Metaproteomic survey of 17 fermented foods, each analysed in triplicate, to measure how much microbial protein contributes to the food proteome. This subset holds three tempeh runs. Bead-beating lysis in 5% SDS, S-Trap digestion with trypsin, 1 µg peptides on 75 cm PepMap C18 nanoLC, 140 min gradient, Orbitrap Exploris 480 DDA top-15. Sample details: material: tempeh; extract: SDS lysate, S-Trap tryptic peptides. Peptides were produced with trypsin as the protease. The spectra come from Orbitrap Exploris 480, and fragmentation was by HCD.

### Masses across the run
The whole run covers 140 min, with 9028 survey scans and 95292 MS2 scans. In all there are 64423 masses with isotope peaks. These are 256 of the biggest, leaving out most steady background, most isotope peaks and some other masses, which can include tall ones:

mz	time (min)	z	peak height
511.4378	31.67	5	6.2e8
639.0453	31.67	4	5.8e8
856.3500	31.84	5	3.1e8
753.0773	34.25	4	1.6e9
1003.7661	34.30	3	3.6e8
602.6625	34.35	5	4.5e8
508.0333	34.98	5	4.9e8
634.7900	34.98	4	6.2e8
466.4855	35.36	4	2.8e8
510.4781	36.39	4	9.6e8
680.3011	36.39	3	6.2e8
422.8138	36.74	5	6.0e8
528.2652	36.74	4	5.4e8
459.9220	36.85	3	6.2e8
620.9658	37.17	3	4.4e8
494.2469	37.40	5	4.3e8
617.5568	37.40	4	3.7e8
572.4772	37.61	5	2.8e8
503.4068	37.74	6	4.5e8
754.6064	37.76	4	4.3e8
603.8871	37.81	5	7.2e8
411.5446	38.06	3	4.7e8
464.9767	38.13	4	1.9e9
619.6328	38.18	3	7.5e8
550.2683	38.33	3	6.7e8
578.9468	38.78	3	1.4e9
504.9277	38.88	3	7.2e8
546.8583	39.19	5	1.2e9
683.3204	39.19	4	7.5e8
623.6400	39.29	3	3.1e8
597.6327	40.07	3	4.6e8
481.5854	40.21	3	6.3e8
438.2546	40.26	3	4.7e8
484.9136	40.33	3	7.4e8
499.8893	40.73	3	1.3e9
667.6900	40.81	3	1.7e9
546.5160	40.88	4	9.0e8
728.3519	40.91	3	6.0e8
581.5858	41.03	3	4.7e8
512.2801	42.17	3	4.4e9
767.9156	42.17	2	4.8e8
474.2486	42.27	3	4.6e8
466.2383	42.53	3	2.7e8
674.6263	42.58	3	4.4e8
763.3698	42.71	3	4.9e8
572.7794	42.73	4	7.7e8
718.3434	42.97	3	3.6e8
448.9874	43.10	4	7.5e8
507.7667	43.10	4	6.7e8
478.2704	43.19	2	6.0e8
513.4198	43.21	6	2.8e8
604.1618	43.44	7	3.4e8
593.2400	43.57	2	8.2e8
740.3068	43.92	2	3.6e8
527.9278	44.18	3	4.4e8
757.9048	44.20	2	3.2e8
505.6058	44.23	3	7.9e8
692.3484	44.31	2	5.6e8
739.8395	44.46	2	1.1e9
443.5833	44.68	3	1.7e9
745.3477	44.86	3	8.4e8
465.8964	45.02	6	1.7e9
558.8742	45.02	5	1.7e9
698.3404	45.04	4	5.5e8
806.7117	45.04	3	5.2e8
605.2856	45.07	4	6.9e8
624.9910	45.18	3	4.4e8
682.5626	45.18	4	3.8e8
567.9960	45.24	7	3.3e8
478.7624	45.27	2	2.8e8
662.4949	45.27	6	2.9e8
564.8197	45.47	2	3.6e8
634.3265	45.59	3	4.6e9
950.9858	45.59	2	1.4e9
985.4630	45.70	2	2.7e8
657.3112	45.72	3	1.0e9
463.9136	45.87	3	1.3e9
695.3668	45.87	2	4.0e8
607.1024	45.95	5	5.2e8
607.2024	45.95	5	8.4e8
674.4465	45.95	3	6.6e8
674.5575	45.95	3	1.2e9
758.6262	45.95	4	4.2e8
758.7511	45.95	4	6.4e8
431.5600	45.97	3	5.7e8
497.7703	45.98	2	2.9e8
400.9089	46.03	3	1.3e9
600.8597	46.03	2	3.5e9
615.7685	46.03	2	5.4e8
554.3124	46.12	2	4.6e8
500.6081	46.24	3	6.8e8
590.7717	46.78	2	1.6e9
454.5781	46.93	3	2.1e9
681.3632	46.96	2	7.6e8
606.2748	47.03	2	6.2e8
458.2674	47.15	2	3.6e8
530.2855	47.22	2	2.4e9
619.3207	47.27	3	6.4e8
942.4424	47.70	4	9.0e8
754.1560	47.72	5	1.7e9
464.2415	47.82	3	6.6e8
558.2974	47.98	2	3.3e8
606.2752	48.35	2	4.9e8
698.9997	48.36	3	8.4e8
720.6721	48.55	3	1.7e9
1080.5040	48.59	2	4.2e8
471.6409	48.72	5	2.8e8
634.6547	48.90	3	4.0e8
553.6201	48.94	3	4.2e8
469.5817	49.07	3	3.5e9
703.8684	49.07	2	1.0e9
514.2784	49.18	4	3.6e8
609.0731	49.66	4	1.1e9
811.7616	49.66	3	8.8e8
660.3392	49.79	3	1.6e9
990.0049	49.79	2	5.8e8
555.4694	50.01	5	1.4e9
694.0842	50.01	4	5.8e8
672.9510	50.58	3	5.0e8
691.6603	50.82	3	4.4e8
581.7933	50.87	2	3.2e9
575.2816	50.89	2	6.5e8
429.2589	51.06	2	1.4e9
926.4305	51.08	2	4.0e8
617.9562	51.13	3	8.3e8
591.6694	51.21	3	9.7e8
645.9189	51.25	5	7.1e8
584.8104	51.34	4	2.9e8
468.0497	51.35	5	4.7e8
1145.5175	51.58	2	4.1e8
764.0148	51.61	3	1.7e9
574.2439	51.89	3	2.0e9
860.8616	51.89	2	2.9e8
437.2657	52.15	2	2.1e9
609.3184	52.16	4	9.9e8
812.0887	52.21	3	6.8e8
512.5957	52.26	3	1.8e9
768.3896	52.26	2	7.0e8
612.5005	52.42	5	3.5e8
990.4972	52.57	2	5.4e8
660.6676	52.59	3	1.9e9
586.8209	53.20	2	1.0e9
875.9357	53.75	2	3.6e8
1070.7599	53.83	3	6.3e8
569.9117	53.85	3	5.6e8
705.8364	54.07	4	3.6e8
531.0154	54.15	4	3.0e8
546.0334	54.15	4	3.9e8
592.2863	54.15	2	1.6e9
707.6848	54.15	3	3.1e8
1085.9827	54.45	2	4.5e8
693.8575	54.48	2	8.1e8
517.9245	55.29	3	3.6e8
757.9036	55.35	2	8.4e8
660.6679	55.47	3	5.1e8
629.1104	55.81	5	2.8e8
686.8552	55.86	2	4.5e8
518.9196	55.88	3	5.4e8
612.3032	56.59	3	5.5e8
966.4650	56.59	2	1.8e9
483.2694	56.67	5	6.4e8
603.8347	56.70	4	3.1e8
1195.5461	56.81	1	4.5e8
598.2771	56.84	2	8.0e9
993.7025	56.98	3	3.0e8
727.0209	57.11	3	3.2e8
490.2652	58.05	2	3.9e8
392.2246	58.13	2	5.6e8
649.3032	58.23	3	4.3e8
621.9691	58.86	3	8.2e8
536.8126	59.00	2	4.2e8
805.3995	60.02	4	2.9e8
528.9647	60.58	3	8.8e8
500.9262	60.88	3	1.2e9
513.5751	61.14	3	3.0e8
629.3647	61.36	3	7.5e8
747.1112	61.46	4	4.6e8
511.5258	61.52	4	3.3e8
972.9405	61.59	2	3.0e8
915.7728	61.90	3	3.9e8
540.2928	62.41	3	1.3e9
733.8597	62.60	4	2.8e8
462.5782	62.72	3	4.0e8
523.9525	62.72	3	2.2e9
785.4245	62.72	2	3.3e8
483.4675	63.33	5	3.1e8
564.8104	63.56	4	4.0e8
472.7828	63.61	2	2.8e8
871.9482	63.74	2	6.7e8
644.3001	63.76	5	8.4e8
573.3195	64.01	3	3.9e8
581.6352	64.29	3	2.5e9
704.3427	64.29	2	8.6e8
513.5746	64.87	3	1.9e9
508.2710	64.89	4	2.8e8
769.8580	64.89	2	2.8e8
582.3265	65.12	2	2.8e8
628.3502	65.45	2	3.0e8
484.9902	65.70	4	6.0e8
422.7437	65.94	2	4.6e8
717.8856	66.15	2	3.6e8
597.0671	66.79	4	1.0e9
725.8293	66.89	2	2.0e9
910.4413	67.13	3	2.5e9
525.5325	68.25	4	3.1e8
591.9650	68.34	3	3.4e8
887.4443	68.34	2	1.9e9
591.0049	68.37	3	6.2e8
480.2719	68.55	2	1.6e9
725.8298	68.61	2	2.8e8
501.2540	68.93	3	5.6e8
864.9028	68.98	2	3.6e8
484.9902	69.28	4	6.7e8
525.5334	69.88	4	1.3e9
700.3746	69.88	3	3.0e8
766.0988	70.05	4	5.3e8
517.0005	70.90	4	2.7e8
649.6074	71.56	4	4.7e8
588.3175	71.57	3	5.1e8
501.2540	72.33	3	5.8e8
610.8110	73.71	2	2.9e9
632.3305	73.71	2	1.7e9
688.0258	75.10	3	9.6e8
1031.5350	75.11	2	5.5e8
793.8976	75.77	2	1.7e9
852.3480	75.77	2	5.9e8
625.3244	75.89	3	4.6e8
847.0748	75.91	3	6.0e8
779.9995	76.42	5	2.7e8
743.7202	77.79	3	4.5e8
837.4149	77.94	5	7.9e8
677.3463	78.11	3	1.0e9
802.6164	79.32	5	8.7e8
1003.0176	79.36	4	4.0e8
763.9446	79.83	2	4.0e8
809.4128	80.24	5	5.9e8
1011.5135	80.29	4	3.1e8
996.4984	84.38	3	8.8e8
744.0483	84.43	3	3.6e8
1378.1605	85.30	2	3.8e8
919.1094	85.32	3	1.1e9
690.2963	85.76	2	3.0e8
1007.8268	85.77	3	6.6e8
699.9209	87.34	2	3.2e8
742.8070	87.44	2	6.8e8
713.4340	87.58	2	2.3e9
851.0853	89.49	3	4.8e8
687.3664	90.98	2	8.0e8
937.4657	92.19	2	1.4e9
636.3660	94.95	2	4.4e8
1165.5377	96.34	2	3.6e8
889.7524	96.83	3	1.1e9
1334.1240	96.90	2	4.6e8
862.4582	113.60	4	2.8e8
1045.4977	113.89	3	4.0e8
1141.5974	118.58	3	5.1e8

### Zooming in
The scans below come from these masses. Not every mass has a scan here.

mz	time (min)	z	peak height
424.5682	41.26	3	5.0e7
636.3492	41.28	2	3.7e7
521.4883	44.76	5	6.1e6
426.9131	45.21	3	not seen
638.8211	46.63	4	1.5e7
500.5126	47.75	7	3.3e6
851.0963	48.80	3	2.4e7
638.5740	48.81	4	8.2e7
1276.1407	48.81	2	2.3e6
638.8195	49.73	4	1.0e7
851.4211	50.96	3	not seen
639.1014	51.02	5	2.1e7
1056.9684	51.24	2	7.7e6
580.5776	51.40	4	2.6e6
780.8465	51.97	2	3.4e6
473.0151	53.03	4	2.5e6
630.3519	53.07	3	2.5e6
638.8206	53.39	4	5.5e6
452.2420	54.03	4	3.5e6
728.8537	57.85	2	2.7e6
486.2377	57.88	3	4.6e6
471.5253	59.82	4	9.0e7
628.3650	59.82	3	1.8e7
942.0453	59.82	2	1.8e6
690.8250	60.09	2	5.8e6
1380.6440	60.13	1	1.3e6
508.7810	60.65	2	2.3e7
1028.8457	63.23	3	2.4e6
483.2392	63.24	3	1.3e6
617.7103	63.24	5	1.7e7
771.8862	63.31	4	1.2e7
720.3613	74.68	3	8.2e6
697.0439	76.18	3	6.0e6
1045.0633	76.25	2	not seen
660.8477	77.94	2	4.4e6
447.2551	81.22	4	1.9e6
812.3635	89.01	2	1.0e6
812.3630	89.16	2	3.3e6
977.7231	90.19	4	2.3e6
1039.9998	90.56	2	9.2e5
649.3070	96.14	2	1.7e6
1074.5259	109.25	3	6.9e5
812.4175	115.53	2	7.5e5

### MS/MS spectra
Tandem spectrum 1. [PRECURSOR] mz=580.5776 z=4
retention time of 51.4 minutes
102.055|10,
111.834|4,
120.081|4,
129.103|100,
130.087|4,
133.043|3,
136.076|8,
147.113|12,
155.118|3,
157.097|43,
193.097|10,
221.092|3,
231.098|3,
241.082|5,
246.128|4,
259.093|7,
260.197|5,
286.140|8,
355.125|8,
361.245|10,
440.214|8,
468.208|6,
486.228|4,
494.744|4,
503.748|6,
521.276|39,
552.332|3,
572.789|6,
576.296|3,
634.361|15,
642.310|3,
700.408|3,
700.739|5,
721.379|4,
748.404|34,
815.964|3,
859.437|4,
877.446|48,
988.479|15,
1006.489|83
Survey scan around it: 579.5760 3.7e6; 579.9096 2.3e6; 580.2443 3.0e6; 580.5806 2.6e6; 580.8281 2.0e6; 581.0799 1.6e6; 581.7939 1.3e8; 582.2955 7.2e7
Likeliest peptide: GYAQRIPAGTTVYLVNPDKKK - toss-up, 60%
Fragment ions: 129.103 -> y1-H2O | 130.087 -> y1-NH3 | 136.076 -> Y immonium | 147.113 -> y1 | 193.097 -> a2 | 221.092 -> b2 | 576.296 -> b5 | 700.408 -> y19 3+ | 700.739 -> y19 3+ M+1 | 815.964 -> y15 2+

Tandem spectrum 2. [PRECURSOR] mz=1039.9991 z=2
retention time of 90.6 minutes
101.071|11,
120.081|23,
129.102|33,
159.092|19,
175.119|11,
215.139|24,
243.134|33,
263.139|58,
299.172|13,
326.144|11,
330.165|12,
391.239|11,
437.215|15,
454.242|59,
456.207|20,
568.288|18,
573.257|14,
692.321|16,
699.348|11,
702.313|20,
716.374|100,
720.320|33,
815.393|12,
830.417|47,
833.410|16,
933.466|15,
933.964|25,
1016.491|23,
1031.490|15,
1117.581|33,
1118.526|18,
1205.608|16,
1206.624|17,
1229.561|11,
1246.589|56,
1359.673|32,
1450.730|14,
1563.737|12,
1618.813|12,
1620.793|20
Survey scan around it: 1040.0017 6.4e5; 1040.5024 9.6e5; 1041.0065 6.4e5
Likeliest peptide: IESEGGFIETWNPNNKPF - near certain, 99%
Fragment ions: 120.081 -> F immonium | 159.092 -> W immonium | 215.139 -> a2 | 243.134 -> b2 | 263.139 -> y2 | 326.144 -> internal-NPN | 330.165 -> b3 | 391.239 -> y3 | 454.242 -> internal-PNNK | 573.257 -> b6 | 692.321 -> a7 | 699.348 -> y6-NH3 | 702.313 -> b7-H2O | 716.374 -> y6 | 720.320 -> b7 | 815.393 -> b8-H2O | 830.417 -> y7 | 833.410 -> b8 | 1016.491 -> y8 | 1031.490 -> precursor-NH3 2+ | 1229.561 -> y10-NH3 | 1246.589 -> y10 | 1359.673 -> y11 | 1563.737 -> y13 | 1620.793 -> y14

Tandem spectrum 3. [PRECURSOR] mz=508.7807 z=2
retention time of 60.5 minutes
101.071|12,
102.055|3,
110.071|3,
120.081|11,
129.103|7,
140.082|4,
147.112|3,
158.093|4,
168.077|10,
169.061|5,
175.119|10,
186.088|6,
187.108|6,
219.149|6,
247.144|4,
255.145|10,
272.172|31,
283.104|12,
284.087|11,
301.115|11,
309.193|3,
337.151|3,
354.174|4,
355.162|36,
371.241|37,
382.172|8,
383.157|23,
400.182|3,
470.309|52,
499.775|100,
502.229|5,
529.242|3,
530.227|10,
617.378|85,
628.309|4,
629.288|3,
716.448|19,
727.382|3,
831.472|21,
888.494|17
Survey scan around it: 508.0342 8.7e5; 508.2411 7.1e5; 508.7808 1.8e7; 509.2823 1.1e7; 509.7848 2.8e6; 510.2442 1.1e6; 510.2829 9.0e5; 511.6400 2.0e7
Likeliest peptide: QGDVFVVPR - near certain, 99%
Fragment ions: 101.071 -> a1 | 120.081 -> F immonium | 158.093 -> a2 | 168.077 -> b2-H2O | 169.061 -> b2-NH3 | 175.119 -> y1 | 186.088 -> b2 | 219.149 -> internal-VF-CO | 247.144 -> internal-VF | 255.145 -> y2-NH3 | 272.172 -> y2 | 283.104 -> b3-H2O | 284.087 -> b3-NH3 | 301.115 -> b3 | 309.193 -> y5 2+ | 371.241 -> y3 | 382.172 -> b4-H2O | 383.157 -> b4-NH3 | 400.182 -> b4 | 470.309 -> y4 | 499.775 -> precursor-H2O 2+ | 529.242 -> b5-H2O | 530.227 -> b5-NH3 | 617.378 -> y5 | 628.309 -> b6-H2O | 629.288 -> b6-NH3 | 716.448 -> y6 | 727.382 -> b7-H2O | 831.472 -> y7 | 888.494 -> y8

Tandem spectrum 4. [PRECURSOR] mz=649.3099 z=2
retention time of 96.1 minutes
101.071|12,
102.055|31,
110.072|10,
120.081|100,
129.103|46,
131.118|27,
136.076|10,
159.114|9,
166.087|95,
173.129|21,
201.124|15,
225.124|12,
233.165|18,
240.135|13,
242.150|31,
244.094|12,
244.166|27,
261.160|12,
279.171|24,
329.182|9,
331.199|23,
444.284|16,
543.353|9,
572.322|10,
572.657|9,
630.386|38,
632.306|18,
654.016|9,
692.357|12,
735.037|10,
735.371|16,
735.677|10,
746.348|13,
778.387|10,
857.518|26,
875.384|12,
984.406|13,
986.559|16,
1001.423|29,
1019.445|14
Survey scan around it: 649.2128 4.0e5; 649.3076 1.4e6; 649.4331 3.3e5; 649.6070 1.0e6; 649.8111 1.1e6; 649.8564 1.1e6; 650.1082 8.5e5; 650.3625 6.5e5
Likeliest peptide: LFDQQNEGSIF - near certain, 99%
Fragment ions: 101.071 -> Q immonium | 102.055 -> E immonium | 120.081 -> F immonium | 166.087 -> y1 | 233.165 -> a2 | 261.160 -> b2 | 279.171 -> y2 | 632.306 -> b5 | 746.348 -> b6 | 875.384 -> b7 | 1019.445 -> b9

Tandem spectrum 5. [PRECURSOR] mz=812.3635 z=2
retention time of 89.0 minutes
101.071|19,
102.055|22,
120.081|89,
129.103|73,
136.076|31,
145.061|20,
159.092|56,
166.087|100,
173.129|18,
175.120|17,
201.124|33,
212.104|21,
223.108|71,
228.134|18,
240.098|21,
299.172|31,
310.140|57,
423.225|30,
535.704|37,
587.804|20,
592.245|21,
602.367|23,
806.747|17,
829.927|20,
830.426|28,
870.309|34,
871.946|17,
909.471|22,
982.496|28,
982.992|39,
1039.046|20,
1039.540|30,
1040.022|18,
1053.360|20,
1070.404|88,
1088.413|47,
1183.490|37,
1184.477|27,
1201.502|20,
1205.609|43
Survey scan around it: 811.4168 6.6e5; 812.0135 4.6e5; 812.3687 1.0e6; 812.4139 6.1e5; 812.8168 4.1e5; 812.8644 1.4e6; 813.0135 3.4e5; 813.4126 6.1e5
Likeliest peptide: QQEEENEGGSILSGF - very likely, 90%
Fragment ions: 101.071 -> a1 | 102.055 -> E immonium | 120.081 -> F immonium | 145.061 -> internal-GS | 166.087 -> y1 | 173.129 -> internal-SI-CO | 201.124 -> internal-SI | 223.108 -> y2 | 240.098 -> b2-NH3 | 310.140 -> y3 | 423.225 -> y4 | 870.309 -> b7-NH3 | 1070.404 -> b10-H2O | 1088.413 -> b10 | 1183.490 -> b11-H2O | 1184.477 -> b11-NH3 | 1201.502 -> b11

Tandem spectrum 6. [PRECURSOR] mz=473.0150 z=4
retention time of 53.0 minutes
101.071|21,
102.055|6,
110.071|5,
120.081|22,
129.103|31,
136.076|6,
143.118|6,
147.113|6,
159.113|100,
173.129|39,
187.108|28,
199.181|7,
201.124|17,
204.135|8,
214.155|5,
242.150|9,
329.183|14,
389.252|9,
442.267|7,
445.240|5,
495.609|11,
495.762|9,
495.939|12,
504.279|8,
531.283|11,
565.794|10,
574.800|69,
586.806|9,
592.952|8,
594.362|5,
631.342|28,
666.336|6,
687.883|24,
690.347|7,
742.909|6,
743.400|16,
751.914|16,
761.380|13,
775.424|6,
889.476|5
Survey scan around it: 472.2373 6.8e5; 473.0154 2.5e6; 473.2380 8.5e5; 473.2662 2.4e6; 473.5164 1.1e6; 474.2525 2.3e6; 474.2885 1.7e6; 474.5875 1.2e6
Likeliest peptide: SVSLQLISATKADAN(deam)GKGK - near certain, 98%
Fragment ions: 101.071 -> Q immonium | 129.103 -> y1-H2O | 147.113 -> y1 | 159.113 -> a2 | 173.129 -> internal-SL-CO | 187.108 -> b2 | 201.124 -> internal-SL | 204.135 -> y2 | 214.155 -> internal-LQ-CO | 242.150 -> internal-LQ | 329.183 -> internal-SLQ | 389.252 -> y4 | 442.267 -> internal-SLQL | 445.240 -> y9 2+ | 495.762 -> y10 2+ | 504.279 -> y5 | 531.283 -> y11 2+ | 565.794 -> y12-H2O 2+ | 574.800 -> y12 2+ | 631.342 -> y13 2+ | 687.883 -> y14 2+ | 690.347 -> y7 | 742.909 -> y15-H2O 2+ | 743.400 -> y15-NH3 2+ | 751.914 -> y15 2+ | 761.380 -> y8 | 889.476 -> y9

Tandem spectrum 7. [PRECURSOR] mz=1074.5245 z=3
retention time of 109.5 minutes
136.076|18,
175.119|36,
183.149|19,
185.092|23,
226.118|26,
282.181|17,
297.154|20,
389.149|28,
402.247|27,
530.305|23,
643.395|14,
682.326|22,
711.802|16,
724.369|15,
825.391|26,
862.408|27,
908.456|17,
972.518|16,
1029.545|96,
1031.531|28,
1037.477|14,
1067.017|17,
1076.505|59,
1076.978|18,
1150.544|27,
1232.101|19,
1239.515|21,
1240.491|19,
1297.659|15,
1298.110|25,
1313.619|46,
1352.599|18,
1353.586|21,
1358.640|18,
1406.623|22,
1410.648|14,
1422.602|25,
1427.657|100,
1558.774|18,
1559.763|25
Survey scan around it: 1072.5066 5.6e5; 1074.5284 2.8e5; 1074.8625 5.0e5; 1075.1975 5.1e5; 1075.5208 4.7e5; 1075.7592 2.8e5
Likeliest peptide: LC(cam)DLMEEYGQILVVNSDNVGSNQLQNIR - very likely, 90%
Fragment ions: 136.076 -> Y immonium | 175.119 -> y1 | 389.149 -> b3 | 402.247 -> y3 | 530.305 -> y4 | 643.395 -> y5 | 972.518 -> y8 | 1029.545 -> y9 | 1239.515 -> b10 | 1352.599 -> b11 | 1558.774 -> y14

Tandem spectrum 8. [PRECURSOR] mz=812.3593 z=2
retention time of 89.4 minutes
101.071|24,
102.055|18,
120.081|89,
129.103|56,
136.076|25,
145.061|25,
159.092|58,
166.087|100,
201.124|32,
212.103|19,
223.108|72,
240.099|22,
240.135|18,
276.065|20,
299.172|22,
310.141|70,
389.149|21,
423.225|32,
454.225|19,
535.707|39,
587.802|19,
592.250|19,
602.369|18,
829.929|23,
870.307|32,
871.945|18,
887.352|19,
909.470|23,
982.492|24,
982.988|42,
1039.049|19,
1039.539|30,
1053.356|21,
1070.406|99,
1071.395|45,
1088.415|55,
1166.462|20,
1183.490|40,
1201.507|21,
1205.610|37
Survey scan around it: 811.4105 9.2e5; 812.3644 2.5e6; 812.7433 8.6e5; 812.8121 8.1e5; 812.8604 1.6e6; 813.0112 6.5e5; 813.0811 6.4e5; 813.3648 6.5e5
The same precursor as scan 5 and at about the same time. Shared peaks include that scan's b10, b11, y1, y2, y3 and y4.
Likeliest peptide: QQEEENEGGSILSGF - very likely, 90%
Fragment ions: 101.071 -> a1 | 102.055 -> E immonium | 120.081 -> F immonium | 145.061 -> internal-GS | 166.087 -> y1 | 201.124 -> internal-SI | 223.108 -> y2 | 240.099 -> b2-NH3 | 310.141 -> y3 | 423.225 -> y4 | 870.307 -> b7-NH3 | 1070.406 -> b10-H2O | 1071.395 -> b10-NH3 | 1088.415 -> b10 | 1183.490 -> b11-H2O | 1201.507 -> b11

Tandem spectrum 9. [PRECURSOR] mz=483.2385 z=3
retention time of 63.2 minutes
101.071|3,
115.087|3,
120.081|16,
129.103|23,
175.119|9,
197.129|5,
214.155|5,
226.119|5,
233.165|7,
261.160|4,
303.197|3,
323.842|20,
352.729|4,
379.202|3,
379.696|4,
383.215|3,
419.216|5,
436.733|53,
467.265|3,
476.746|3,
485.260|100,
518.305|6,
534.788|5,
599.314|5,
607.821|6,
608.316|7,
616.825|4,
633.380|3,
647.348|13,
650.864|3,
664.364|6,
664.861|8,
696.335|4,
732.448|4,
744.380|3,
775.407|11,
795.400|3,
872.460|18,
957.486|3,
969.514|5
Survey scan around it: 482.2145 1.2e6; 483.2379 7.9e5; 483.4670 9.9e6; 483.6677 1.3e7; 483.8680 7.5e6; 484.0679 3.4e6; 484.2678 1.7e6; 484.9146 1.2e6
Likeliest peptide: IFENAEDFVAHR - very likely, 90%
Fragment ions: 120.081 -> F immonium | 175.119 -> y1 | 233.165 -> a2 | 261.160 -> b2 | 383.215 -> y3 | 744.380 -> y6

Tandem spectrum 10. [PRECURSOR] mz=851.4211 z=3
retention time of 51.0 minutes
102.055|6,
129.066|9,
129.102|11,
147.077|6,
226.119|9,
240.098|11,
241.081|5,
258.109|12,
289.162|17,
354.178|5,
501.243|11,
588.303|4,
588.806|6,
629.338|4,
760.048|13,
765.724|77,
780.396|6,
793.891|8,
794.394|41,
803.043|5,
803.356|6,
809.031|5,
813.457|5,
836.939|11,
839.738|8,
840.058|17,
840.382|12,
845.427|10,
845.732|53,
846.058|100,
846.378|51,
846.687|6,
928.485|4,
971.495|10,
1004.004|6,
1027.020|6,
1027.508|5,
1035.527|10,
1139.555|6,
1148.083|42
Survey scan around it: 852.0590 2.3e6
Likeliest peptide: EQPQQNEC(cam)QIQKLN(deam)ALKPDNR - likely, 65%; or EQPQQN(deam)EC(cam)QIQKLNALKPDNR - long shot, 10%
Same sequence; the site is what is uncertain.
Fragment ions for the leading candidate: 102.055 -> a1 | 240.098 -> b2-H2O | 241.081 -> b2-NH3 | 258.109 -> b2 | 289.162 -> y2 | 354.178 -> internal-QPQ | 501.243 -> y4 | 629.338 -> y5 | 765.724 -> y19 3+ | 813.457 -> y7 | 845.427 -> precursor-H2O 3+ | 928.485 -> y8 | 971.495 -> y16 2+ | 1027.020 -> y17-NH3 2+ | 1035.527 -> y17 2+ | 1148.083 -> y19 2+

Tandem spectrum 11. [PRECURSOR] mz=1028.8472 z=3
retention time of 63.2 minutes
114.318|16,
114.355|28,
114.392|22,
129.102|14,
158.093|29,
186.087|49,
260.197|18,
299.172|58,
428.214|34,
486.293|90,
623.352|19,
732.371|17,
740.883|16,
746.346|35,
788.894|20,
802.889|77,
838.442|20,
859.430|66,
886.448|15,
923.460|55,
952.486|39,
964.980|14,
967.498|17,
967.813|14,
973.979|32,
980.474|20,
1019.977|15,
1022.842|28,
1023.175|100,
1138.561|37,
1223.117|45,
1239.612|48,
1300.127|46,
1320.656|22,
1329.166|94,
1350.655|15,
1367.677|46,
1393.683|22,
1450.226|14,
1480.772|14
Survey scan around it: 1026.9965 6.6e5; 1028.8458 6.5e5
Likeliest peptide: NALEPDHRVESEGGLIQTWNSQHPELK - near certain, 99%
Fragment ions: 129.102 -> y1-H2O | 158.093 -> a2 | 186.087 -> b2 | 260.197 -> y2 | 299.172 -> b3 | 428.214 -> b4 | 486.293 -> y4 | 623.352 -> y5 | 732.371 -> y12-NH3 2+ | 740.883 -> y12 2+ | 746.346 -> b14 2+ | 802.889 -> b15 2+ | 838.442 -> y7 | 859.430 -> b16 2+ | 923.460 -> b17 2+ | 952.486 -> y8 | 964.980 -> b18-H2O 2+ | 973.979 -> b18 2+ | 1022.842 -> precursor-H2O 3+ | 1023.175 -> precursor-NH3 3+ | 1138.561 -> y9 | 1223.117 -> y21 2+ | 1239.612 -> y10 | 1300.127 -> b23 2+ | 1320.656 -> y23-NH3 2+ | 1329.166 -> y23 2+ | 1350.655 -> y11-NH3 | 1367.677 -> y11 | 1393.683 -> y24 2+ | 1450.226 -> y25 2+

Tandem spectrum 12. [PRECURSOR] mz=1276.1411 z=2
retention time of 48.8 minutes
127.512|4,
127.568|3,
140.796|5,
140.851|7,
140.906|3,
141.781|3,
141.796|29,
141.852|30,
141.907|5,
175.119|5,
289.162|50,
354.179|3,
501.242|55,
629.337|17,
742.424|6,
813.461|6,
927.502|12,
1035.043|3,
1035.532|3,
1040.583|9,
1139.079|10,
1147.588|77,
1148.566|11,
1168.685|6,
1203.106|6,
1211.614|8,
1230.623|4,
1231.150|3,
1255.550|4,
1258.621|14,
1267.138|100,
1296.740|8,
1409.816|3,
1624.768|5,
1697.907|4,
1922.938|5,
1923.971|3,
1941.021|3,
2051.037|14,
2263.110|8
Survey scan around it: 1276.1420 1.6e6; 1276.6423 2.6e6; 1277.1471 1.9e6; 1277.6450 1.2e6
Likeliest peptide: EQPQQNEC(cam)QIQKLNALKPDNR - near certain, 99%
Fragment ions: 175.119 -> y1 | 289.162 -> y2 | 354.179 -> internal-QPQ | 501.242 -> y4 | 629.337 -> y5 | 742.424 -> y6 | 813.461 -> y7 | 927.502 -> y8 | 1035.043 -> y17 2+ | 1040.583 -> y9 | 1139.079 -> y19-NH3 2+ | 1147.588 -> y19 2+ | 1168.685 -> y10 | 1203.106 -> y20-NH3 2+ | 1211.614 -> y20 2+ | 1255.550 -> b10 | 1267.138 -> precursor-H2O 2+ | 1296.740 -> y11 | 1409.816 -> y12 | 1624.768 -> b13 | 1697.907 -> y14 | 1922.938 -> b16 | 1923.971 -> y16-NH3 | 1941.021 -> y16 | 2051.037 -> b17 | 2263.110 -> b19

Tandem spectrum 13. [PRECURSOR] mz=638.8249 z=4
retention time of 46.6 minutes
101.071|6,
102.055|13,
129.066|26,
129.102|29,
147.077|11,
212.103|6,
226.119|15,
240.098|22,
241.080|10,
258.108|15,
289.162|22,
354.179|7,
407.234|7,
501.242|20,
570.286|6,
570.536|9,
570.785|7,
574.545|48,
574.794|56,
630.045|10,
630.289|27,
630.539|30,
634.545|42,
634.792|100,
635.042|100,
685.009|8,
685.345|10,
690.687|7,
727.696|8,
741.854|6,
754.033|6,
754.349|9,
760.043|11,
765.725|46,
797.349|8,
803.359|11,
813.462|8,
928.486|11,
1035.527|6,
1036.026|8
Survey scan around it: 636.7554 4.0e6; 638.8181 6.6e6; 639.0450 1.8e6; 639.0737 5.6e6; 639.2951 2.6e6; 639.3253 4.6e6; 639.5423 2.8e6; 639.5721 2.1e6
Likeliest peptide: EQPQQNEC(cam)QIQKLN(deam)ALKPDNR - toss-up, 40%; or EQPQQNEC(cam)QIQKLNALKPDNR picked at isotope +1 - long shot, 35%
The 1 Da shift has two readings: isotope or deamidation.
Fragment ions for the leading candidate: 101.071 -> Q immonium | 102.055 -> a1 | 240.098 -> b2-H2O | 241.080 -> b2-NH3 | 258.108 -> b2 | 289.162 -> y2 | 354.179 -> internal-QPQ | 407.234 -> y7 2+ | 501.242 -> y4 | 574.545 -> y19 4+ | 574.794 -> y19 4+ M+1 | 690.687 -> y17 3+ | 765.725 -> y19 3+ | 813.462 -> y7 | 928.486 -> y8 | 1035.527 -> y17 2+ | 1036.026 -> y17 2+ M+1

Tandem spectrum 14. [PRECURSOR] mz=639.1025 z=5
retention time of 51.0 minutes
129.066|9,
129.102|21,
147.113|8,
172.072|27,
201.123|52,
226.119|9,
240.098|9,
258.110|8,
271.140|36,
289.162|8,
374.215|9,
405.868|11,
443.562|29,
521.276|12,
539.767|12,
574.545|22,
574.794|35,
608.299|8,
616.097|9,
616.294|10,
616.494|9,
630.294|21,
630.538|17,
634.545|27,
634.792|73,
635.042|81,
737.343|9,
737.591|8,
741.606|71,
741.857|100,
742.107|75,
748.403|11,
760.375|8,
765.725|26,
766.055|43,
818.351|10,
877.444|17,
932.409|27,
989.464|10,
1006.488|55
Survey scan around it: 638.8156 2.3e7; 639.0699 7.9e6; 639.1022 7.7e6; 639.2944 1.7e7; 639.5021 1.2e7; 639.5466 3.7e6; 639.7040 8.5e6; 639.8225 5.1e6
Likeliest peptide: DIGDINRTNERDEGYDLHDEANFKQAR - toss-up, 60%
Fragment ions: 201.123 -> a2 | 374.215 -> y3 | 405.868 -> y10 3+ | 443.562 -> y11 3+ | 539.767 -> y9 2+ | 608.299 -> y10 2+ | 616.097 -> y26 5+ | 616.294 -> y26 5+ M+1 | 616.494 -> y26 5+ M+2 | 932.409 -> b16 2+
Likely co-fragmented peptide: NGVEENIC(cam)TLK (2+), giving 147.113 -> y1 | 172.072 -> b2 | 271.140 -> b3 | 521.276 -> y4 | 748.403 -> y6 | 877.444 -> y7 | 1006.488 -> y8

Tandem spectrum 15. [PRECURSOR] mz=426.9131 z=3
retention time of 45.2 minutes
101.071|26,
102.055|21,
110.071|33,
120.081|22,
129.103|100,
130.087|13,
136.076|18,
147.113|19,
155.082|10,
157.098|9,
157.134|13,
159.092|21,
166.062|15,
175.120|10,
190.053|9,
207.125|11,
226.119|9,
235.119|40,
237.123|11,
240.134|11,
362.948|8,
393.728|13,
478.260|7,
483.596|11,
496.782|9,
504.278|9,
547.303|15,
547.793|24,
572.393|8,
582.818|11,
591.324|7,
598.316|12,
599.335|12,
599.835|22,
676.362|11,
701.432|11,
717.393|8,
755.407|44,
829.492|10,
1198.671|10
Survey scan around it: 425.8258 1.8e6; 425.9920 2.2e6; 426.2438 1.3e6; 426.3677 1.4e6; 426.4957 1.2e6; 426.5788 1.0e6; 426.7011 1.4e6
Likeliest peptide: IATYQEGVKLR picked at isotope +1 - near certain, 98%
Fragment ions: 101.071 -> Q immonium | 102.055 -> E immonium | 136.076 -> Y immonium | 157.134 -> a2 | 175.120 -> y1 | 496.782 -> y8 2+ | 547.303 -> y9 2+ | 572.393 -> y5 | 701.432 -> y6 | 829.492 -> y7

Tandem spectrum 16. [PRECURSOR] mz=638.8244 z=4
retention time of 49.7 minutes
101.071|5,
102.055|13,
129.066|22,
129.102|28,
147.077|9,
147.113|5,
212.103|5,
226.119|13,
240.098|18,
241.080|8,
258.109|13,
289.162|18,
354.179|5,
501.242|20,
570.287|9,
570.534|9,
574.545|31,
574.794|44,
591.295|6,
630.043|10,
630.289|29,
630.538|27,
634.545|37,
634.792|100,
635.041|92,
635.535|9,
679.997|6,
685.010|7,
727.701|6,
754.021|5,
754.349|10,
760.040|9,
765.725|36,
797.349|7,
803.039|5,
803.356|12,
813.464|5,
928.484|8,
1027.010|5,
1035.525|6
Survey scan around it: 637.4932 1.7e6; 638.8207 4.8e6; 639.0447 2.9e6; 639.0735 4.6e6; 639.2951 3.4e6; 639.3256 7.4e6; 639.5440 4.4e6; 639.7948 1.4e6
Likeliest peptide: EQPQQNEC(cam)QIQKLN(deam)ALKPDNR - toss-up, 50%; or EQPQQNEC(cam)QIQKLNALKPDNR picked at isotope +1 - long shot, 30%; or EQPQQN(deam)EC(cam)QIQKLNALKPDNR - long shot, 5%
Fragment ions for the leading candidate: 101.071 -> Q immonium | 102.055 -> a1 | 240.098 -> b2-H2O | 241.080 -> b2-NH3 | 258.109 -> b2 | 289.162 -> y2 | 354.179 -> internal-QPQ | 501.242 -> y4 | 574.545 -> y19 4+ | 574.794 -> y19 4+ M+1 | 765.725 -> y19 3+ | 813.464 -> y7 | 928.484 -> y8 | 1027.010 -> y17-NH3 2+ | 1035.525 -> y17 2+

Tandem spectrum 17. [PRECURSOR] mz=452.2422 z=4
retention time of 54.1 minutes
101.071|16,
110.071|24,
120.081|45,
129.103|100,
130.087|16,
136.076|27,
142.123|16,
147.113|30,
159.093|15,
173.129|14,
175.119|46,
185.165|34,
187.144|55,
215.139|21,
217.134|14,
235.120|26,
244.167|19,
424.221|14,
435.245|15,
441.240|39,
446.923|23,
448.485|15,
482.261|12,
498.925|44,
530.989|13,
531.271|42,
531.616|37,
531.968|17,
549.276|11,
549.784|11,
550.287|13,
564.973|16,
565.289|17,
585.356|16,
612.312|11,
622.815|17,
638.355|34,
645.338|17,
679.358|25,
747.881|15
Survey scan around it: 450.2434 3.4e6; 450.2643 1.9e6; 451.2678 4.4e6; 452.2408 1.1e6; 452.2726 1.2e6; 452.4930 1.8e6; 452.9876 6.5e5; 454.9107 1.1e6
Likeliest peptide: ITPHLFTDDKGVATYK - near certain, 99%
Fragment ions: 110.071 -> H immonium | 120.081 -> F immonium | 129.103 -> y1-H2O | 130.087 -> y1-NH3 | 136.076 -> Y immonium | 147.113 -> y1 | 187.144 -> a2 | 215.139 -> b2 | 235.120 -> internal-PH | 441.240 -> y8 2+ | 482.261 -> y4 | 498.925 -> y13 3+ | 531.271 -> y14 3+ | 549.276 -> y10 2+ | 622.815 -> y11 2+ | 638.355 -> y6 | 679.358 -> y12 2+ | 747.881 -> y13 2+

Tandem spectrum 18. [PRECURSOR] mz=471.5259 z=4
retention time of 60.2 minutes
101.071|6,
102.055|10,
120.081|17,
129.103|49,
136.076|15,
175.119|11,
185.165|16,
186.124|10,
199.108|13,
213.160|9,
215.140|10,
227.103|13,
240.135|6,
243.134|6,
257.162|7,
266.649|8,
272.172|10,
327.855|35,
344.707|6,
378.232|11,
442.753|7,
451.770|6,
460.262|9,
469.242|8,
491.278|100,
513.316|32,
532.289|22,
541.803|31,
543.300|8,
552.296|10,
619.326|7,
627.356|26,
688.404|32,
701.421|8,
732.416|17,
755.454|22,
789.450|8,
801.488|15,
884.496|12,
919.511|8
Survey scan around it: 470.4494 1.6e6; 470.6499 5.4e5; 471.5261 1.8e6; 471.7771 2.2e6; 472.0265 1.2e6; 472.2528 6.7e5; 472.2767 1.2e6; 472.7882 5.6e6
Likeliest peptide: LGKLFEITPEKNPQLR - near certain, 99%
Fragment ions: 101.071 -> Q immonium | 102.055 -> E immonium | 120.081 -> F immonium | 175.119 -> y1 | 186.124 -> internal-GK | 199.108 -> internal-TP | 215.140 -> internal-IT | 227.103 -> internal-PE | 243.134 -> internal-EI | 257.162 -> y4 2+ | 327.855 -> y8 3+ | 344.707 -> b6 2+ | 378.232 -> y6 2+ | 442.753 -> y7 2+ | 451.770 -> b8 2+ | 469.242 -> internal-PEKN | 491.278 -> y8 2+ | 513.316 -> y4 | 541.803 -> y9 2+ | 627.356 -> y5 | 688.404 -> b6 | 755.454 -> y6 | 801.488 -> b7 | 884.496 -> y7

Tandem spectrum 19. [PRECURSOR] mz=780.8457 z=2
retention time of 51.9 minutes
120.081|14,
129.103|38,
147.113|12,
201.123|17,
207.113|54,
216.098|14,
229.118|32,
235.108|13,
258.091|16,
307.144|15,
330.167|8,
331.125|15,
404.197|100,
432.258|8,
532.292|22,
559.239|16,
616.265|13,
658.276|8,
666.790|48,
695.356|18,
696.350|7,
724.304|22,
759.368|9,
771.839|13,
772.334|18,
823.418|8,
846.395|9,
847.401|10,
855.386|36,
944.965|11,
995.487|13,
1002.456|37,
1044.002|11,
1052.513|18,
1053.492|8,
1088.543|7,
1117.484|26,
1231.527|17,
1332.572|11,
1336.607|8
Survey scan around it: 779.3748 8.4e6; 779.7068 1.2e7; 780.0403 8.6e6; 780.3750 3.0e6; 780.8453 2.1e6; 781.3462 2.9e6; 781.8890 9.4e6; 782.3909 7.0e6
Likeliest peptide: LDTNDFC(cam)YKPC(cam)K - near certain, 99%
Fragment ions: 120.081 -> F immonium | 129.103 -> y1-H2O | 147.113 -> y1 | 201.123 -> a2 | 216.098 -> internal-TN | 229.118 -> b2 | 258.091 -> internal-PC(cam) | 307.144 -> y2 | 330.167 -> b3 | 331.125 -> internal-DTN | 404.197 -> y3 | 532.292 -> y4 | 559.239 -> b5 | 616.265 -> y9 2+ | 658.276 -> y10-NH3 2+ | 666.790 -> y10 2+ | 695.356 -> y5 | 724.304 -> y11 2+ | 771.839 -> precursor-H2O 2+ | 772.334 -> precursor-NH3 2+ | 855.386 -> y6 | 1002.456 -> y7 | 1117.484 -> y8 | 1231.527 -> y9 | 1332.572 -> y10

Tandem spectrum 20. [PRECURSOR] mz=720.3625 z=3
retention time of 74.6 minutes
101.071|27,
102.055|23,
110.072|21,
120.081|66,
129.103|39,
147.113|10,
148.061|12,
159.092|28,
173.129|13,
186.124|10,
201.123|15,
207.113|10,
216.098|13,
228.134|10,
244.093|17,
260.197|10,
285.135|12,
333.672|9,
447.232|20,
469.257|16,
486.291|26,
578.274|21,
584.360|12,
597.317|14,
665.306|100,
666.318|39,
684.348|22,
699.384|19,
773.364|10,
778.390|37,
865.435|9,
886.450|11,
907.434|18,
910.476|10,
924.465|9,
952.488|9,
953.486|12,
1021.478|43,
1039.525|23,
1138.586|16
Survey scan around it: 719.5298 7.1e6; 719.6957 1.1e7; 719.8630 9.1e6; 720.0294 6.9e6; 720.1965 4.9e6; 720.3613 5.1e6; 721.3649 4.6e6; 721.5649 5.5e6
Likeliest peptide: GKVWLDPNEVNEISMANSR - very likely, 90%
Fragment ions: 102.055 -> E immonium | 159.092 -> W immonium | 173.129 -> internal-IS-CO | 186.124 -> b2 | 201.123 -> internal-IS | 216.098 -> internal-NE-CO | 244.093 -> internal-NE | 447.232 -> y4 | 578.274 -> y5 | 584.360 -> b5 | 665.306 -> y6 | 699.384 -> b6 | 778.390 -> y7 | 907.434 -> y8 | 910.476 -> b8 | 1021.478 -> y9 | 1039.525 -> b9 | 1138.586 -> b10

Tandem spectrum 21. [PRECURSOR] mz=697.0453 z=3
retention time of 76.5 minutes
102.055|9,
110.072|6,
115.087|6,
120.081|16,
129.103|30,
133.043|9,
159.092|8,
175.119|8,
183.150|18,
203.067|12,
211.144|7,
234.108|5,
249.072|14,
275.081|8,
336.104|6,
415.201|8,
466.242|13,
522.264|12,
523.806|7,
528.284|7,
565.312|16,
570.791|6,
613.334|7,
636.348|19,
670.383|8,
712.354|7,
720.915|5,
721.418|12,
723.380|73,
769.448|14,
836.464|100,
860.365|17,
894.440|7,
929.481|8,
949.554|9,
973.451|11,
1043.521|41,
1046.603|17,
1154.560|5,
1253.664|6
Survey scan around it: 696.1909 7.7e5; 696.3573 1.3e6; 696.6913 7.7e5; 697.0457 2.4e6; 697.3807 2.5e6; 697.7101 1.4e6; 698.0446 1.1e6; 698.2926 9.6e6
Likeliest peptide: LKEVEAVC(cam)NPIISAVYQR - near certain, 98%
Fragment ions: 102.055 -> E immonium | 133.043 -> C(cam) immonium | 175.119 -> y1 | 183.150 -> internal-PI-CO | 211.144 -> internal-PI | 275.081 -> internal-C(cam)N | 466.242 -> y3 | 522.264 -> b9 2+ | 523.806 -> y9 2+ | 565.312 -> y4 | 570.791 -> b10 2+ | 636.348 -> y5 | 670.383 -> b6 | 723.380 -> y6 | 769.448 -> b7 | 836.464 -> y7 | 929.481 -> b8 | 949.554 -> y8 | 1043.521 -> b9 | 1046.603 -> y9 | 1253.664 -> b11

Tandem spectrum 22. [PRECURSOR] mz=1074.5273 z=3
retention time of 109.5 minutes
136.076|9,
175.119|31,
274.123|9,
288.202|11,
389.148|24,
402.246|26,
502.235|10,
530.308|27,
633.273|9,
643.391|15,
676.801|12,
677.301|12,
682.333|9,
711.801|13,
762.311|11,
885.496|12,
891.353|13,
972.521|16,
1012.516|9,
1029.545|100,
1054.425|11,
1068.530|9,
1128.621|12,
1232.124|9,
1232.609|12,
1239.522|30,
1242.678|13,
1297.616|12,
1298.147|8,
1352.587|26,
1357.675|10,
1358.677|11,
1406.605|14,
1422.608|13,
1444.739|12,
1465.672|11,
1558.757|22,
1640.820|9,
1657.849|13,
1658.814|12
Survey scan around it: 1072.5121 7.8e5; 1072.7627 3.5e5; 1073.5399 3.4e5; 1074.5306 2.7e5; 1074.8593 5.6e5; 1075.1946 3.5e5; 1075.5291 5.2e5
Same precursor as scan 7 and at about the same time. Shared peaks include scan 7's b11, y1, y3, y4, y5, y8, y9 and y14.
Likeliest peptide: LC(cam)DLMEEYGQILVVNSDNVGSNQLQNIR - near certain, 99%
Fragment ions: 136.076 -> Y immonium | 175.119 -> y1 | 274.123 -> b2 | 288.202 -> y2 | 389.148 -> b3 | 402.246 -> y3 | 502.235 -> b4 | 530.308 -> y4 | 633.273 -> b5 | 643.391 -> y5 | 762.311 -> b6 | 885.496 -> y7 | 891.353 -> b7 | 972.521 -> y8 | 1012.516 -> y9-NH3 | 1029.545 -> y9 | 1054.425 -> b8 | 1068.530 -> precursor-H2O 3+ | 1128.621 -> y10 | 1239.522 -> b10 | 1242.678 -> y11 | 1352.587 -> b11 | 1357.675 -> y12 | 1358.677 -> y12 M+1 | 1444.739 -> y13 | 1465.672 -> b12 | 1558.757 -> y14 | 1640.820 -> y15-NH3 | 1657.849 -> y15

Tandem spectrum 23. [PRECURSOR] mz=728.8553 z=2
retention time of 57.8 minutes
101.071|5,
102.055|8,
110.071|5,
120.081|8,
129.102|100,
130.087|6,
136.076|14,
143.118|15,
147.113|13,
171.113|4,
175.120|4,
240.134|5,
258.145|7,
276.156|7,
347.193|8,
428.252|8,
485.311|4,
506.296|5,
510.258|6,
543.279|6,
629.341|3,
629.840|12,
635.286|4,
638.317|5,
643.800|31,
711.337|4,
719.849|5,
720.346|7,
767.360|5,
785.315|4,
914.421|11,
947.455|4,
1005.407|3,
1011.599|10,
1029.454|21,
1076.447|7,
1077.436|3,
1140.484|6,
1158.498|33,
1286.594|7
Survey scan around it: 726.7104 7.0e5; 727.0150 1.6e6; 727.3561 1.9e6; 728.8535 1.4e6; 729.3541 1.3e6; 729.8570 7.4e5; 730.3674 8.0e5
Likeliest peptide: GLKEDFEQYAEK - near certain, 99%
Fragment ions: 101.071 -> Q immonium | 102.055 -> E immonium | 120.081 -> F immonium | 129.102 -> y1-H2O | 130.087 -> y1-NH3 | 136.076 -> Y immonium | 143.118 -> a2 | 147.113 -> y1 | 171.113 -> b2 | 258.145 -> y2-H2O | 276.156 -> y2 | 347.193 -> y3 | 428.252 -> b4 | 510.258 -> y4 | 543.279 -> b5 | 635.286 -> y10-NH3 2+ | 638.317 -> y5 | 643.800 -> y10 2+ | 719.849 -> precursor-H2O 2+ | 720.346 -> precursor-NH3 2+ | 767.360 -> y6 | 914.421 -> y7 | 947.455 -> b8 | 1029.454 -> y8 | 1140.484 -> y9-H2O | 1158.498 -> y9 | 1286.594 -> y10

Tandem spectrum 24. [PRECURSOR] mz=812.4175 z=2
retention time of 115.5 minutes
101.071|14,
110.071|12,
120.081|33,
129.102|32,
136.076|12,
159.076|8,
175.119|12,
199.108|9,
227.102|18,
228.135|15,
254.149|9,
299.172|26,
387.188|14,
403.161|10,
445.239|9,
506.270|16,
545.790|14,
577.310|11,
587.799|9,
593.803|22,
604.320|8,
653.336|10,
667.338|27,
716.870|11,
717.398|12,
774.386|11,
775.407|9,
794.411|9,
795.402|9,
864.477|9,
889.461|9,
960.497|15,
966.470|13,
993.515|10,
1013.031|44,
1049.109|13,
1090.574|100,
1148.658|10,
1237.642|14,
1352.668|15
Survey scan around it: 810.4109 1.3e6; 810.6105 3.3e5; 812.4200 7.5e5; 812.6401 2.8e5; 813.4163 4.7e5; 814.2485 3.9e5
Likeliest peptide: GTIDFPEFLNLMAR - near certain, 99%
Fragment ions: 120.081 -> F immonium | 159.076 -> b2 | 175.119 -> y1 | 254.149 -> b3-H2O | 387.188 -> b4 | 545.790 -> y9 2+ | 604.320 -> y5 | 864.477 -> y7 | 993.515 -> y8 | 1090.574 -> y9 | 1237.642 -> y10 | 1352.668 -> y11

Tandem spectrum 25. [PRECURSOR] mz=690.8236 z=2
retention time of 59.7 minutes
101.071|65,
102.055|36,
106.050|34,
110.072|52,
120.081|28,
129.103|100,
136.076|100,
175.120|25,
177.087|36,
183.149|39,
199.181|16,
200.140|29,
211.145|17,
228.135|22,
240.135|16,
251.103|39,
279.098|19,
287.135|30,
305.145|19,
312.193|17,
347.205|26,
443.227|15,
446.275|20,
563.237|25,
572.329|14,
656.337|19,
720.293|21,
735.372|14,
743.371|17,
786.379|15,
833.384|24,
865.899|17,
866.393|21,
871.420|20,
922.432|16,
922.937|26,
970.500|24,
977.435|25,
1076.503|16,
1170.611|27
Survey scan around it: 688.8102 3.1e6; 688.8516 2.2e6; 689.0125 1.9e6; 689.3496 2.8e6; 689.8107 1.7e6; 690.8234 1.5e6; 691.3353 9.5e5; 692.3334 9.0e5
Likeliest peptide: DYGQQQISGVQAS - near certain, 99%
Fragment ions: 101.071 -> Q immonium | 106.050 -> y1 | 136.076 -> Y immonium | 177.087 -> y2 | 251.103 -> a2 | 279.098 -> b2 | 287.135 -> y3-H2O | 305.145 -> y3 | 443.227 -> y5-H2O | 720.293 -> b6 | 833.384 -> b7 | 977.435 -> b9 | 1076.503 -> b10

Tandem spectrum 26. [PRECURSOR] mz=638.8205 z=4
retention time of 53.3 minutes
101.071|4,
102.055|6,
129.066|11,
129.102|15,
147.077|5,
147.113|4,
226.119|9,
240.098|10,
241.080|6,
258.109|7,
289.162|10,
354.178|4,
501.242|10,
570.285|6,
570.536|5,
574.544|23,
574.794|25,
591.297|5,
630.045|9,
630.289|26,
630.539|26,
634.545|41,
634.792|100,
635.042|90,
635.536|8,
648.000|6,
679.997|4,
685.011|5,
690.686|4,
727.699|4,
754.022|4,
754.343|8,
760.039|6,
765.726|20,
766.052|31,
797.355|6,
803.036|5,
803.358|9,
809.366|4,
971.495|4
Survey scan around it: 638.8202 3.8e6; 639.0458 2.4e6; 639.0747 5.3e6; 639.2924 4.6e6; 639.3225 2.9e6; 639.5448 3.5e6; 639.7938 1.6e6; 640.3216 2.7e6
Likeliest peptide: EQPQQN(deam)EC(cam)QIQKLNALKPDNR - long shot, 30%; or EQPQQNEC(cam)QIQKLN(deam)ALKPDNR - long shot, 20%; or EQPQQNEC(cam)Q(deam)IQKLNALKPDNR - long shot, 10%; or EQPQQNEC(cam)QIQ(deam)KLNALKPDNR - long shot, 5%
Same sequence; the site is what is uncertain.
Fragment ions for the leading candidate: 101.071 -> Q immonium | 102.055 -> a1 | 240.098 -> b2-H2O | 241.080 -> b2-NH3 | 258.109 -> b2 | 289.162 -> y2 | 501.242 -> y4 | 574.544 -> y19 4+ | 574.794 -> y19 4+ M+1 | 648.000 -> y16 3+ | 690.686 -> y17 3+ | 765.726 -> y19 3+ | 971.495 -> y16 2+

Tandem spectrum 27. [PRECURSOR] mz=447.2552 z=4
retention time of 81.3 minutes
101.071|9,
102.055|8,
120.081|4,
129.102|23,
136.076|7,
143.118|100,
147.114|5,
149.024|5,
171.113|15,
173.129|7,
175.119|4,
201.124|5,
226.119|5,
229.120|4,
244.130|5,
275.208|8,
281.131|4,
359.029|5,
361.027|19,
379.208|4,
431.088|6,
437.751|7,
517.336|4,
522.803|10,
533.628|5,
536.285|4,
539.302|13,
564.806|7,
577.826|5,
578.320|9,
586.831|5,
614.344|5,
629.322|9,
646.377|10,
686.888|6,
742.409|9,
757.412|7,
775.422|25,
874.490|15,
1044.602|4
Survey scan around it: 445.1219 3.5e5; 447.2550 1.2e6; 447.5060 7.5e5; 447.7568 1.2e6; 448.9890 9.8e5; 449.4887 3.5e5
Likeliest peptide: GIDKTVQGLVEELEKK - near certain, 99%
Fragment ions: 101.071 -> Q immonium | 102.055 -> E immonium | 129.102 -> y1-H2O | 143.118 -> a2 | 147.114 -> y1 | 171.113 -> b2 | 173.129 -> internal-TV-CO | 201.124 -> internal-TV | 229.120 -> internal-ID | 244.130 -> internal-DK | 275.208 -> y2 | 379.208 -> y6-H2O 2+ | 437.751 -> y7 2+ | 517.336 -> y4 | 522.803 -> y9 2+ | 539.302 -> y14 3+ | 577.826 -> y10-H2O 2+ | 578.320 -> y10-NH3 2+ | 586.831 -> y10 2+ | 614.344 -> b6 | 646.377 -> y5 | 686.888 -> y12 2+ | 742.409 -> b7 | 757.412 -> y6-H2O | 775.422 -> y6 | 874.490 -> y7 | 1044.602 -> y9

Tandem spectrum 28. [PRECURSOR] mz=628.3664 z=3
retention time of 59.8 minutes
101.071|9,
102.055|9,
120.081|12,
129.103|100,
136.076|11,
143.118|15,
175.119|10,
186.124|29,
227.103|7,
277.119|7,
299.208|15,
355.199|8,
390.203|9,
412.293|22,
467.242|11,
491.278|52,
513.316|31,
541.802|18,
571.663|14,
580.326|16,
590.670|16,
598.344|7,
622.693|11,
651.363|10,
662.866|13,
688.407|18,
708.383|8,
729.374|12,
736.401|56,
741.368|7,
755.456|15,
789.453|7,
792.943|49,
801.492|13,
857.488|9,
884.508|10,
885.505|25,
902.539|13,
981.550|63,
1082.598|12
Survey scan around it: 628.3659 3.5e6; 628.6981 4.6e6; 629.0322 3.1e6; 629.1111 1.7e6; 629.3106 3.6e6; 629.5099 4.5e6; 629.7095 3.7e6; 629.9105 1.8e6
The same neutral mass as scan 18, at another charge and at about the same time. Shared peaks include scan 18's b6, b7, y1, y4, y6, y8 2+ and y9 2+.
Likeliest peptide: LGKLFEITPEKNPQLR - near certain, 99%
Fragment ions: 101.071 -> Q immonium | 102.055 -> E immonium | 120.081 -> F immonium | 143.118 -> a2 | 175.119 -> y1 | 186.124 -> internal-GK | 227.103 -> internal-PE | 277.119 -> internal-FE | 299.208 -> b3 | 355.199 -> internal-PEK | 390.203 -> internal-LFE | 412.293 -> b4 | 491.278 -> y8 2+ | 513.316 -> y4 | 541.802 -> y9 2+ | 571.663 -> y14 3+ | 590.670 -> y15 3+ | 598.344 -> y10 2+ | 622.693 -> precursor-NH3 3+ | 662.866 -> y11 2+ | 688.407 -> b6 | 736.401 -> y12 2+ | 755.456 -> y6 | 792.943 -> y13 2+ | 801.492 -> b7 | 885.505 -> y15 2+ | 902.539 -> b8 | 981.550 -> y8 | 1082.598 -> y9
Likely co-fragmented peptide: RFYLAGNQEQEFLKYQQEQGGHQSQK (5+), giving 467.242 -> b3 | 580.326 -> b4 | 651.363 -> b5 | 708.383 -> b6 | 741.368 -> y7

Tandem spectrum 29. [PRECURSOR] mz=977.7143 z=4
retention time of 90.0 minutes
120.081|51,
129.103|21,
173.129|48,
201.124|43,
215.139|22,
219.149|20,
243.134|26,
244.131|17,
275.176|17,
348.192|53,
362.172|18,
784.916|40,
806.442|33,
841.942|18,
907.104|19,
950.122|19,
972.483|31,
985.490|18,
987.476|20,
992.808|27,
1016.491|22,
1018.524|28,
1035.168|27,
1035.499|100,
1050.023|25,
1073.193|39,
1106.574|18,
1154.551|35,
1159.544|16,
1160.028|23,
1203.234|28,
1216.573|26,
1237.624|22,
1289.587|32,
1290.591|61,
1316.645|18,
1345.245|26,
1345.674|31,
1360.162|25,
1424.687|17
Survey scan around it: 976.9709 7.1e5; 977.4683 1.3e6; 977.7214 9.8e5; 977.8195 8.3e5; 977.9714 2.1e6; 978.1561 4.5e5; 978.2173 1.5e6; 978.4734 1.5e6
Likeliest peptide: SIFVDELGAQESSLLN(deam)C(cam)TPKEDFGGGHPDPNLTYAK - toss-up, 45%
Fragment ions: 120.081 -> F immonium | 129.103 -> y1-H2O | 173.129 -> a2 | 201.124 -> b2 | 348.192 -> b3 | 806.442 -> y7 | 907.104 -> y25 3+ | 950.122 -> y26 3+ | 992.808 -> y27 3+ | 1016.491 -> y28 3+ | 1018.524 -> y9 | 1035.499 -> y29 3+ | 1073.193 -> y30 3+ | 1154.551 -> y32 3+ | 1160.028 -> y21 2+ | 1216.573 -> y22 2+ | 1316.645 -> y24 2+ | 1360.162 -> y25 2+ | 1424.687 -> y26 2+

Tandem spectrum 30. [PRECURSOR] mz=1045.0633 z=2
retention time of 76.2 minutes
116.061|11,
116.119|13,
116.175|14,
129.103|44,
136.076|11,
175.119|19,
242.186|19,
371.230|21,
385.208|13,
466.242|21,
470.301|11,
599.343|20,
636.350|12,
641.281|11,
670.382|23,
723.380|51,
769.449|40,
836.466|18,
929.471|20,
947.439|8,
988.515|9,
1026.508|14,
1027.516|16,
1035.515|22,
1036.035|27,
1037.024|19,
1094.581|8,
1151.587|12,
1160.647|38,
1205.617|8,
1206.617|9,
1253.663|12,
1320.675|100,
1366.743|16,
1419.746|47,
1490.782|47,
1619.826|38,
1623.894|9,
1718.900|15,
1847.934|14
Same neutral mass as scan 21, in a different charge state and at about the same time. Recurring here: scan 21's b7, b8, b11, y1, y3, y5, y6 and y7.
Likeliest peptide: LKEVEAVC(cam)NPIISAVYQR - near certain, 98%
Fragment ions: 136.076 -> Y immonium | 175.119 -> y1 | 242.186 -> b2 | 371.230 -> b3 | 466.242 -> y3 | 470.301 -> b4 | 599.343 -> b5 | 636.350 -> y5 | 670.382 -> b6 | 723.380 -> y6 | 769.449 -> b7 | 836.466 -> y7 | 929.471 -> b8 | 988.515 -> y17 2+ | 1160.647 -> y10 | 1253.663 -> b11 | 1320.675 -> y11 | 1366.743 -> b12 | 1419.746 -> y12 | 1490.782 -> y13 | 1619.826 -> y14 | 1623.894 -> b15 | 1718.900 -> y15 | 1847.934 -> y16

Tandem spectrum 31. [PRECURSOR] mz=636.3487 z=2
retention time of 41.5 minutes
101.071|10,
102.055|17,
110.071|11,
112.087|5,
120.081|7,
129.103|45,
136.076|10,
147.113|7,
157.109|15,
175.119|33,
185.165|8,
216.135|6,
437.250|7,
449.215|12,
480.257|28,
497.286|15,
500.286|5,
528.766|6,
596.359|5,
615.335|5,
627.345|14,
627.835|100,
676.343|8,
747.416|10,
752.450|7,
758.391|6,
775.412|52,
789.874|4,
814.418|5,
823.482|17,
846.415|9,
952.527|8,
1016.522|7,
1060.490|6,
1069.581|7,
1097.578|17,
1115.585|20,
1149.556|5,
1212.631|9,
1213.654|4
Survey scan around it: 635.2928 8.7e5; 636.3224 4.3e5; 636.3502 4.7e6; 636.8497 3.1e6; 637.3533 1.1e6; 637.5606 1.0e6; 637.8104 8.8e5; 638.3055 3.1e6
Likeliest peptide: RYEAGVVPPGAR - near certain, 99%
Fragment ions: 102.055 -> E immonium | 112.087 -> R-NH3 immonium | 136.076 -> Y immonium | 157.109 -> y1-H2O | 175.119 -> y1 | 449.215 -> b3 | 480.257 -> y5-NH3 | 497.286 -> y5 | 596.359 -> y6 | 627.345 -> precursor-H2O 2+ | 627.835 -> precursor-NH3 2+ | 676.343 -> b6 | 747.416 -> a7 | 752.450 -> y8 | 758.391 -> b7-NH3 | 775.412 -> b7 | 823.482 -> y9 | 952.527 -> y10 | 1069.581 -> a11 | 1097.578 -> b11 | 1115.585 -> y11

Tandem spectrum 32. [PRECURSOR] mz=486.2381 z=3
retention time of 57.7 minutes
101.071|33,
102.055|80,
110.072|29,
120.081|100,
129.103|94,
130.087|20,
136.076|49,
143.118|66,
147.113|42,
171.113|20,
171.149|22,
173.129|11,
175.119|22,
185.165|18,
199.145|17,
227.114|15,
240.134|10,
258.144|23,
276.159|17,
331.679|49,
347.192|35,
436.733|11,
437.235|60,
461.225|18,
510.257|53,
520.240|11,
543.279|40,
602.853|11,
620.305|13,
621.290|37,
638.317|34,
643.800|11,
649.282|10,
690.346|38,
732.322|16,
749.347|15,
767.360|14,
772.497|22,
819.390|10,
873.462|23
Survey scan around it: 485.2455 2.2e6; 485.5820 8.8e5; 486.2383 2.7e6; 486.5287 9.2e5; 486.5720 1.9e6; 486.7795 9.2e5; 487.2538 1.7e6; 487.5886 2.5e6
The same neutral mass as scan 23, at another charge and at about the same time. Recurring here: scan 23's b5, y1, y2, y3, y4, y5, y6 and y10 2+.
Likeliest peptide: GLKEDFEQYAEK - near certain, 99%
Fragment ions: 101.071 -> Q immonium | 102.055 -> E immonium | 120.081 -> F immonium | 129.103 -> y1-H2O | 130.087 -> y1-NH3 | 136.076 -> Y immonium | 143.118 -> a2 | 147.113 -> y1 | 171.113 -> b2 | 258.144 -> y2-H2O | 276.159 -> y2 | 347.192 -> y3 | 510.257 -> y4 | 520.240 -> internal-KEDF | 543.279 -> b5 | 620.305 -> y5-H2O | 621.290 -> y5-NH3 | 638.317 -> y5 | 643.800 -> y10 2+ | 690.346 -> b6 | 749.347 -> y6-H2O | 767.360 -> y6 | 819.390 -> b7

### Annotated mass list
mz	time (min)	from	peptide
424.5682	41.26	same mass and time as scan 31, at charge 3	RYEAGVVPPGAR
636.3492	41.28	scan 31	RYEAGVVPPGAR
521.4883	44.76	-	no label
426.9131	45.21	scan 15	IATYQEGVKLR picked at isotope +1
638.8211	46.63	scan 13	EQPQQNEC(cam)QIQKLN(deam)ALKPDNR (only a guess)
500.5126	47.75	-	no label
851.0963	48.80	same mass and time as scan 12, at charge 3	EQPQQNEC(cam)QIQKLNALKPDNR
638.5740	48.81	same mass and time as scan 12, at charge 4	EQPQQNEC(cam)QIQKLNALKPDNR
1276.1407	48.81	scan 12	EQPQQNEC(cam)QIQKLNALKPDNR
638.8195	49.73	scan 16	EQPQQNEC(cam)QIQKLN(deam)ALKPDNR (only a guess)
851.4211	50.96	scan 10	EQPQQNEC(cam)QIQKLN(deam)ALKPDNR (uncertain)
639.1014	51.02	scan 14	DIGDINRTNERDEGYDLHDEANFKQAR (uncertain)
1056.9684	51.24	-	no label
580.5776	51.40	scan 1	GYAQRIPAGTTVYLVNPDKKK (uncertain)
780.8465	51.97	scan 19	LDTNDFC(cam)YKPC(cam)K
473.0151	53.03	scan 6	SVSLQLISATKADAN(deam)GKGK
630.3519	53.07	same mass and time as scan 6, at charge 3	SVSLQLISATKADAN(deam)GKGK
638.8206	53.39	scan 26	EQPQQN(deam)EC(cam)QIQKLNALKPDNR (only a guess)
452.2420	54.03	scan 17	ITPHLFTDDKGVATYK
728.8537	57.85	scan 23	GLKEDFEQYAEK
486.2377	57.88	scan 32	GLKEDFEQYAEK
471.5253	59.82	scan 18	LGKLFEITPEKNPQLR
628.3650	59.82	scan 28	LGKLFEITPEKNPQLR
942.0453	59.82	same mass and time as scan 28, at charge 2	LGKLFEITPEKNPQLR
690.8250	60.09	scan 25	DYGQQQISGVQAS
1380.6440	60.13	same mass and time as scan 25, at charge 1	DYGQQQISGVQAS
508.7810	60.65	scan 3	QGDVFVVPR
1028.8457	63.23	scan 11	NALEPDHRVESEGGLIQTWNSQHPELK
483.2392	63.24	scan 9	IFENAEDFVAHR
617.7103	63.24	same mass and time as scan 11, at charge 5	NALEPDHRVESEGGLIQTWNSQHPELK
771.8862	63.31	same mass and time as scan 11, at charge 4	NALEPDHRVESEGGLIQTWNSQHPELK
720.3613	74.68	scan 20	GKVWLDPNEVNEISMANSR
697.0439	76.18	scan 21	LKEVEAVC(cam)NPIISAVYQR
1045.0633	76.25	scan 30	LKEVEAVC(cam)NPIISAVYQR
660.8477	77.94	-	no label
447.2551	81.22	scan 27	GIDKTVQGLVEELEKK
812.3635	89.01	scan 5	QQEEENEGGSILSGF
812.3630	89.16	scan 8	QQEEENEGGSILSGF
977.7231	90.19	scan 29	SIFVDELGAQESSLLN(deam)C(cam)TPKEDFGGGHPDPNLTYAK (only a guess)
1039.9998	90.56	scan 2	IESEGGFIETWNPNNKPF
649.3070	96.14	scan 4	LFDQQNEGSIF
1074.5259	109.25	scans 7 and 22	LC(cam)DLMEEYGQILVVNSDNVGSNQLQNIR
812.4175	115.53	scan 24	GTIDFPEFLNLMAR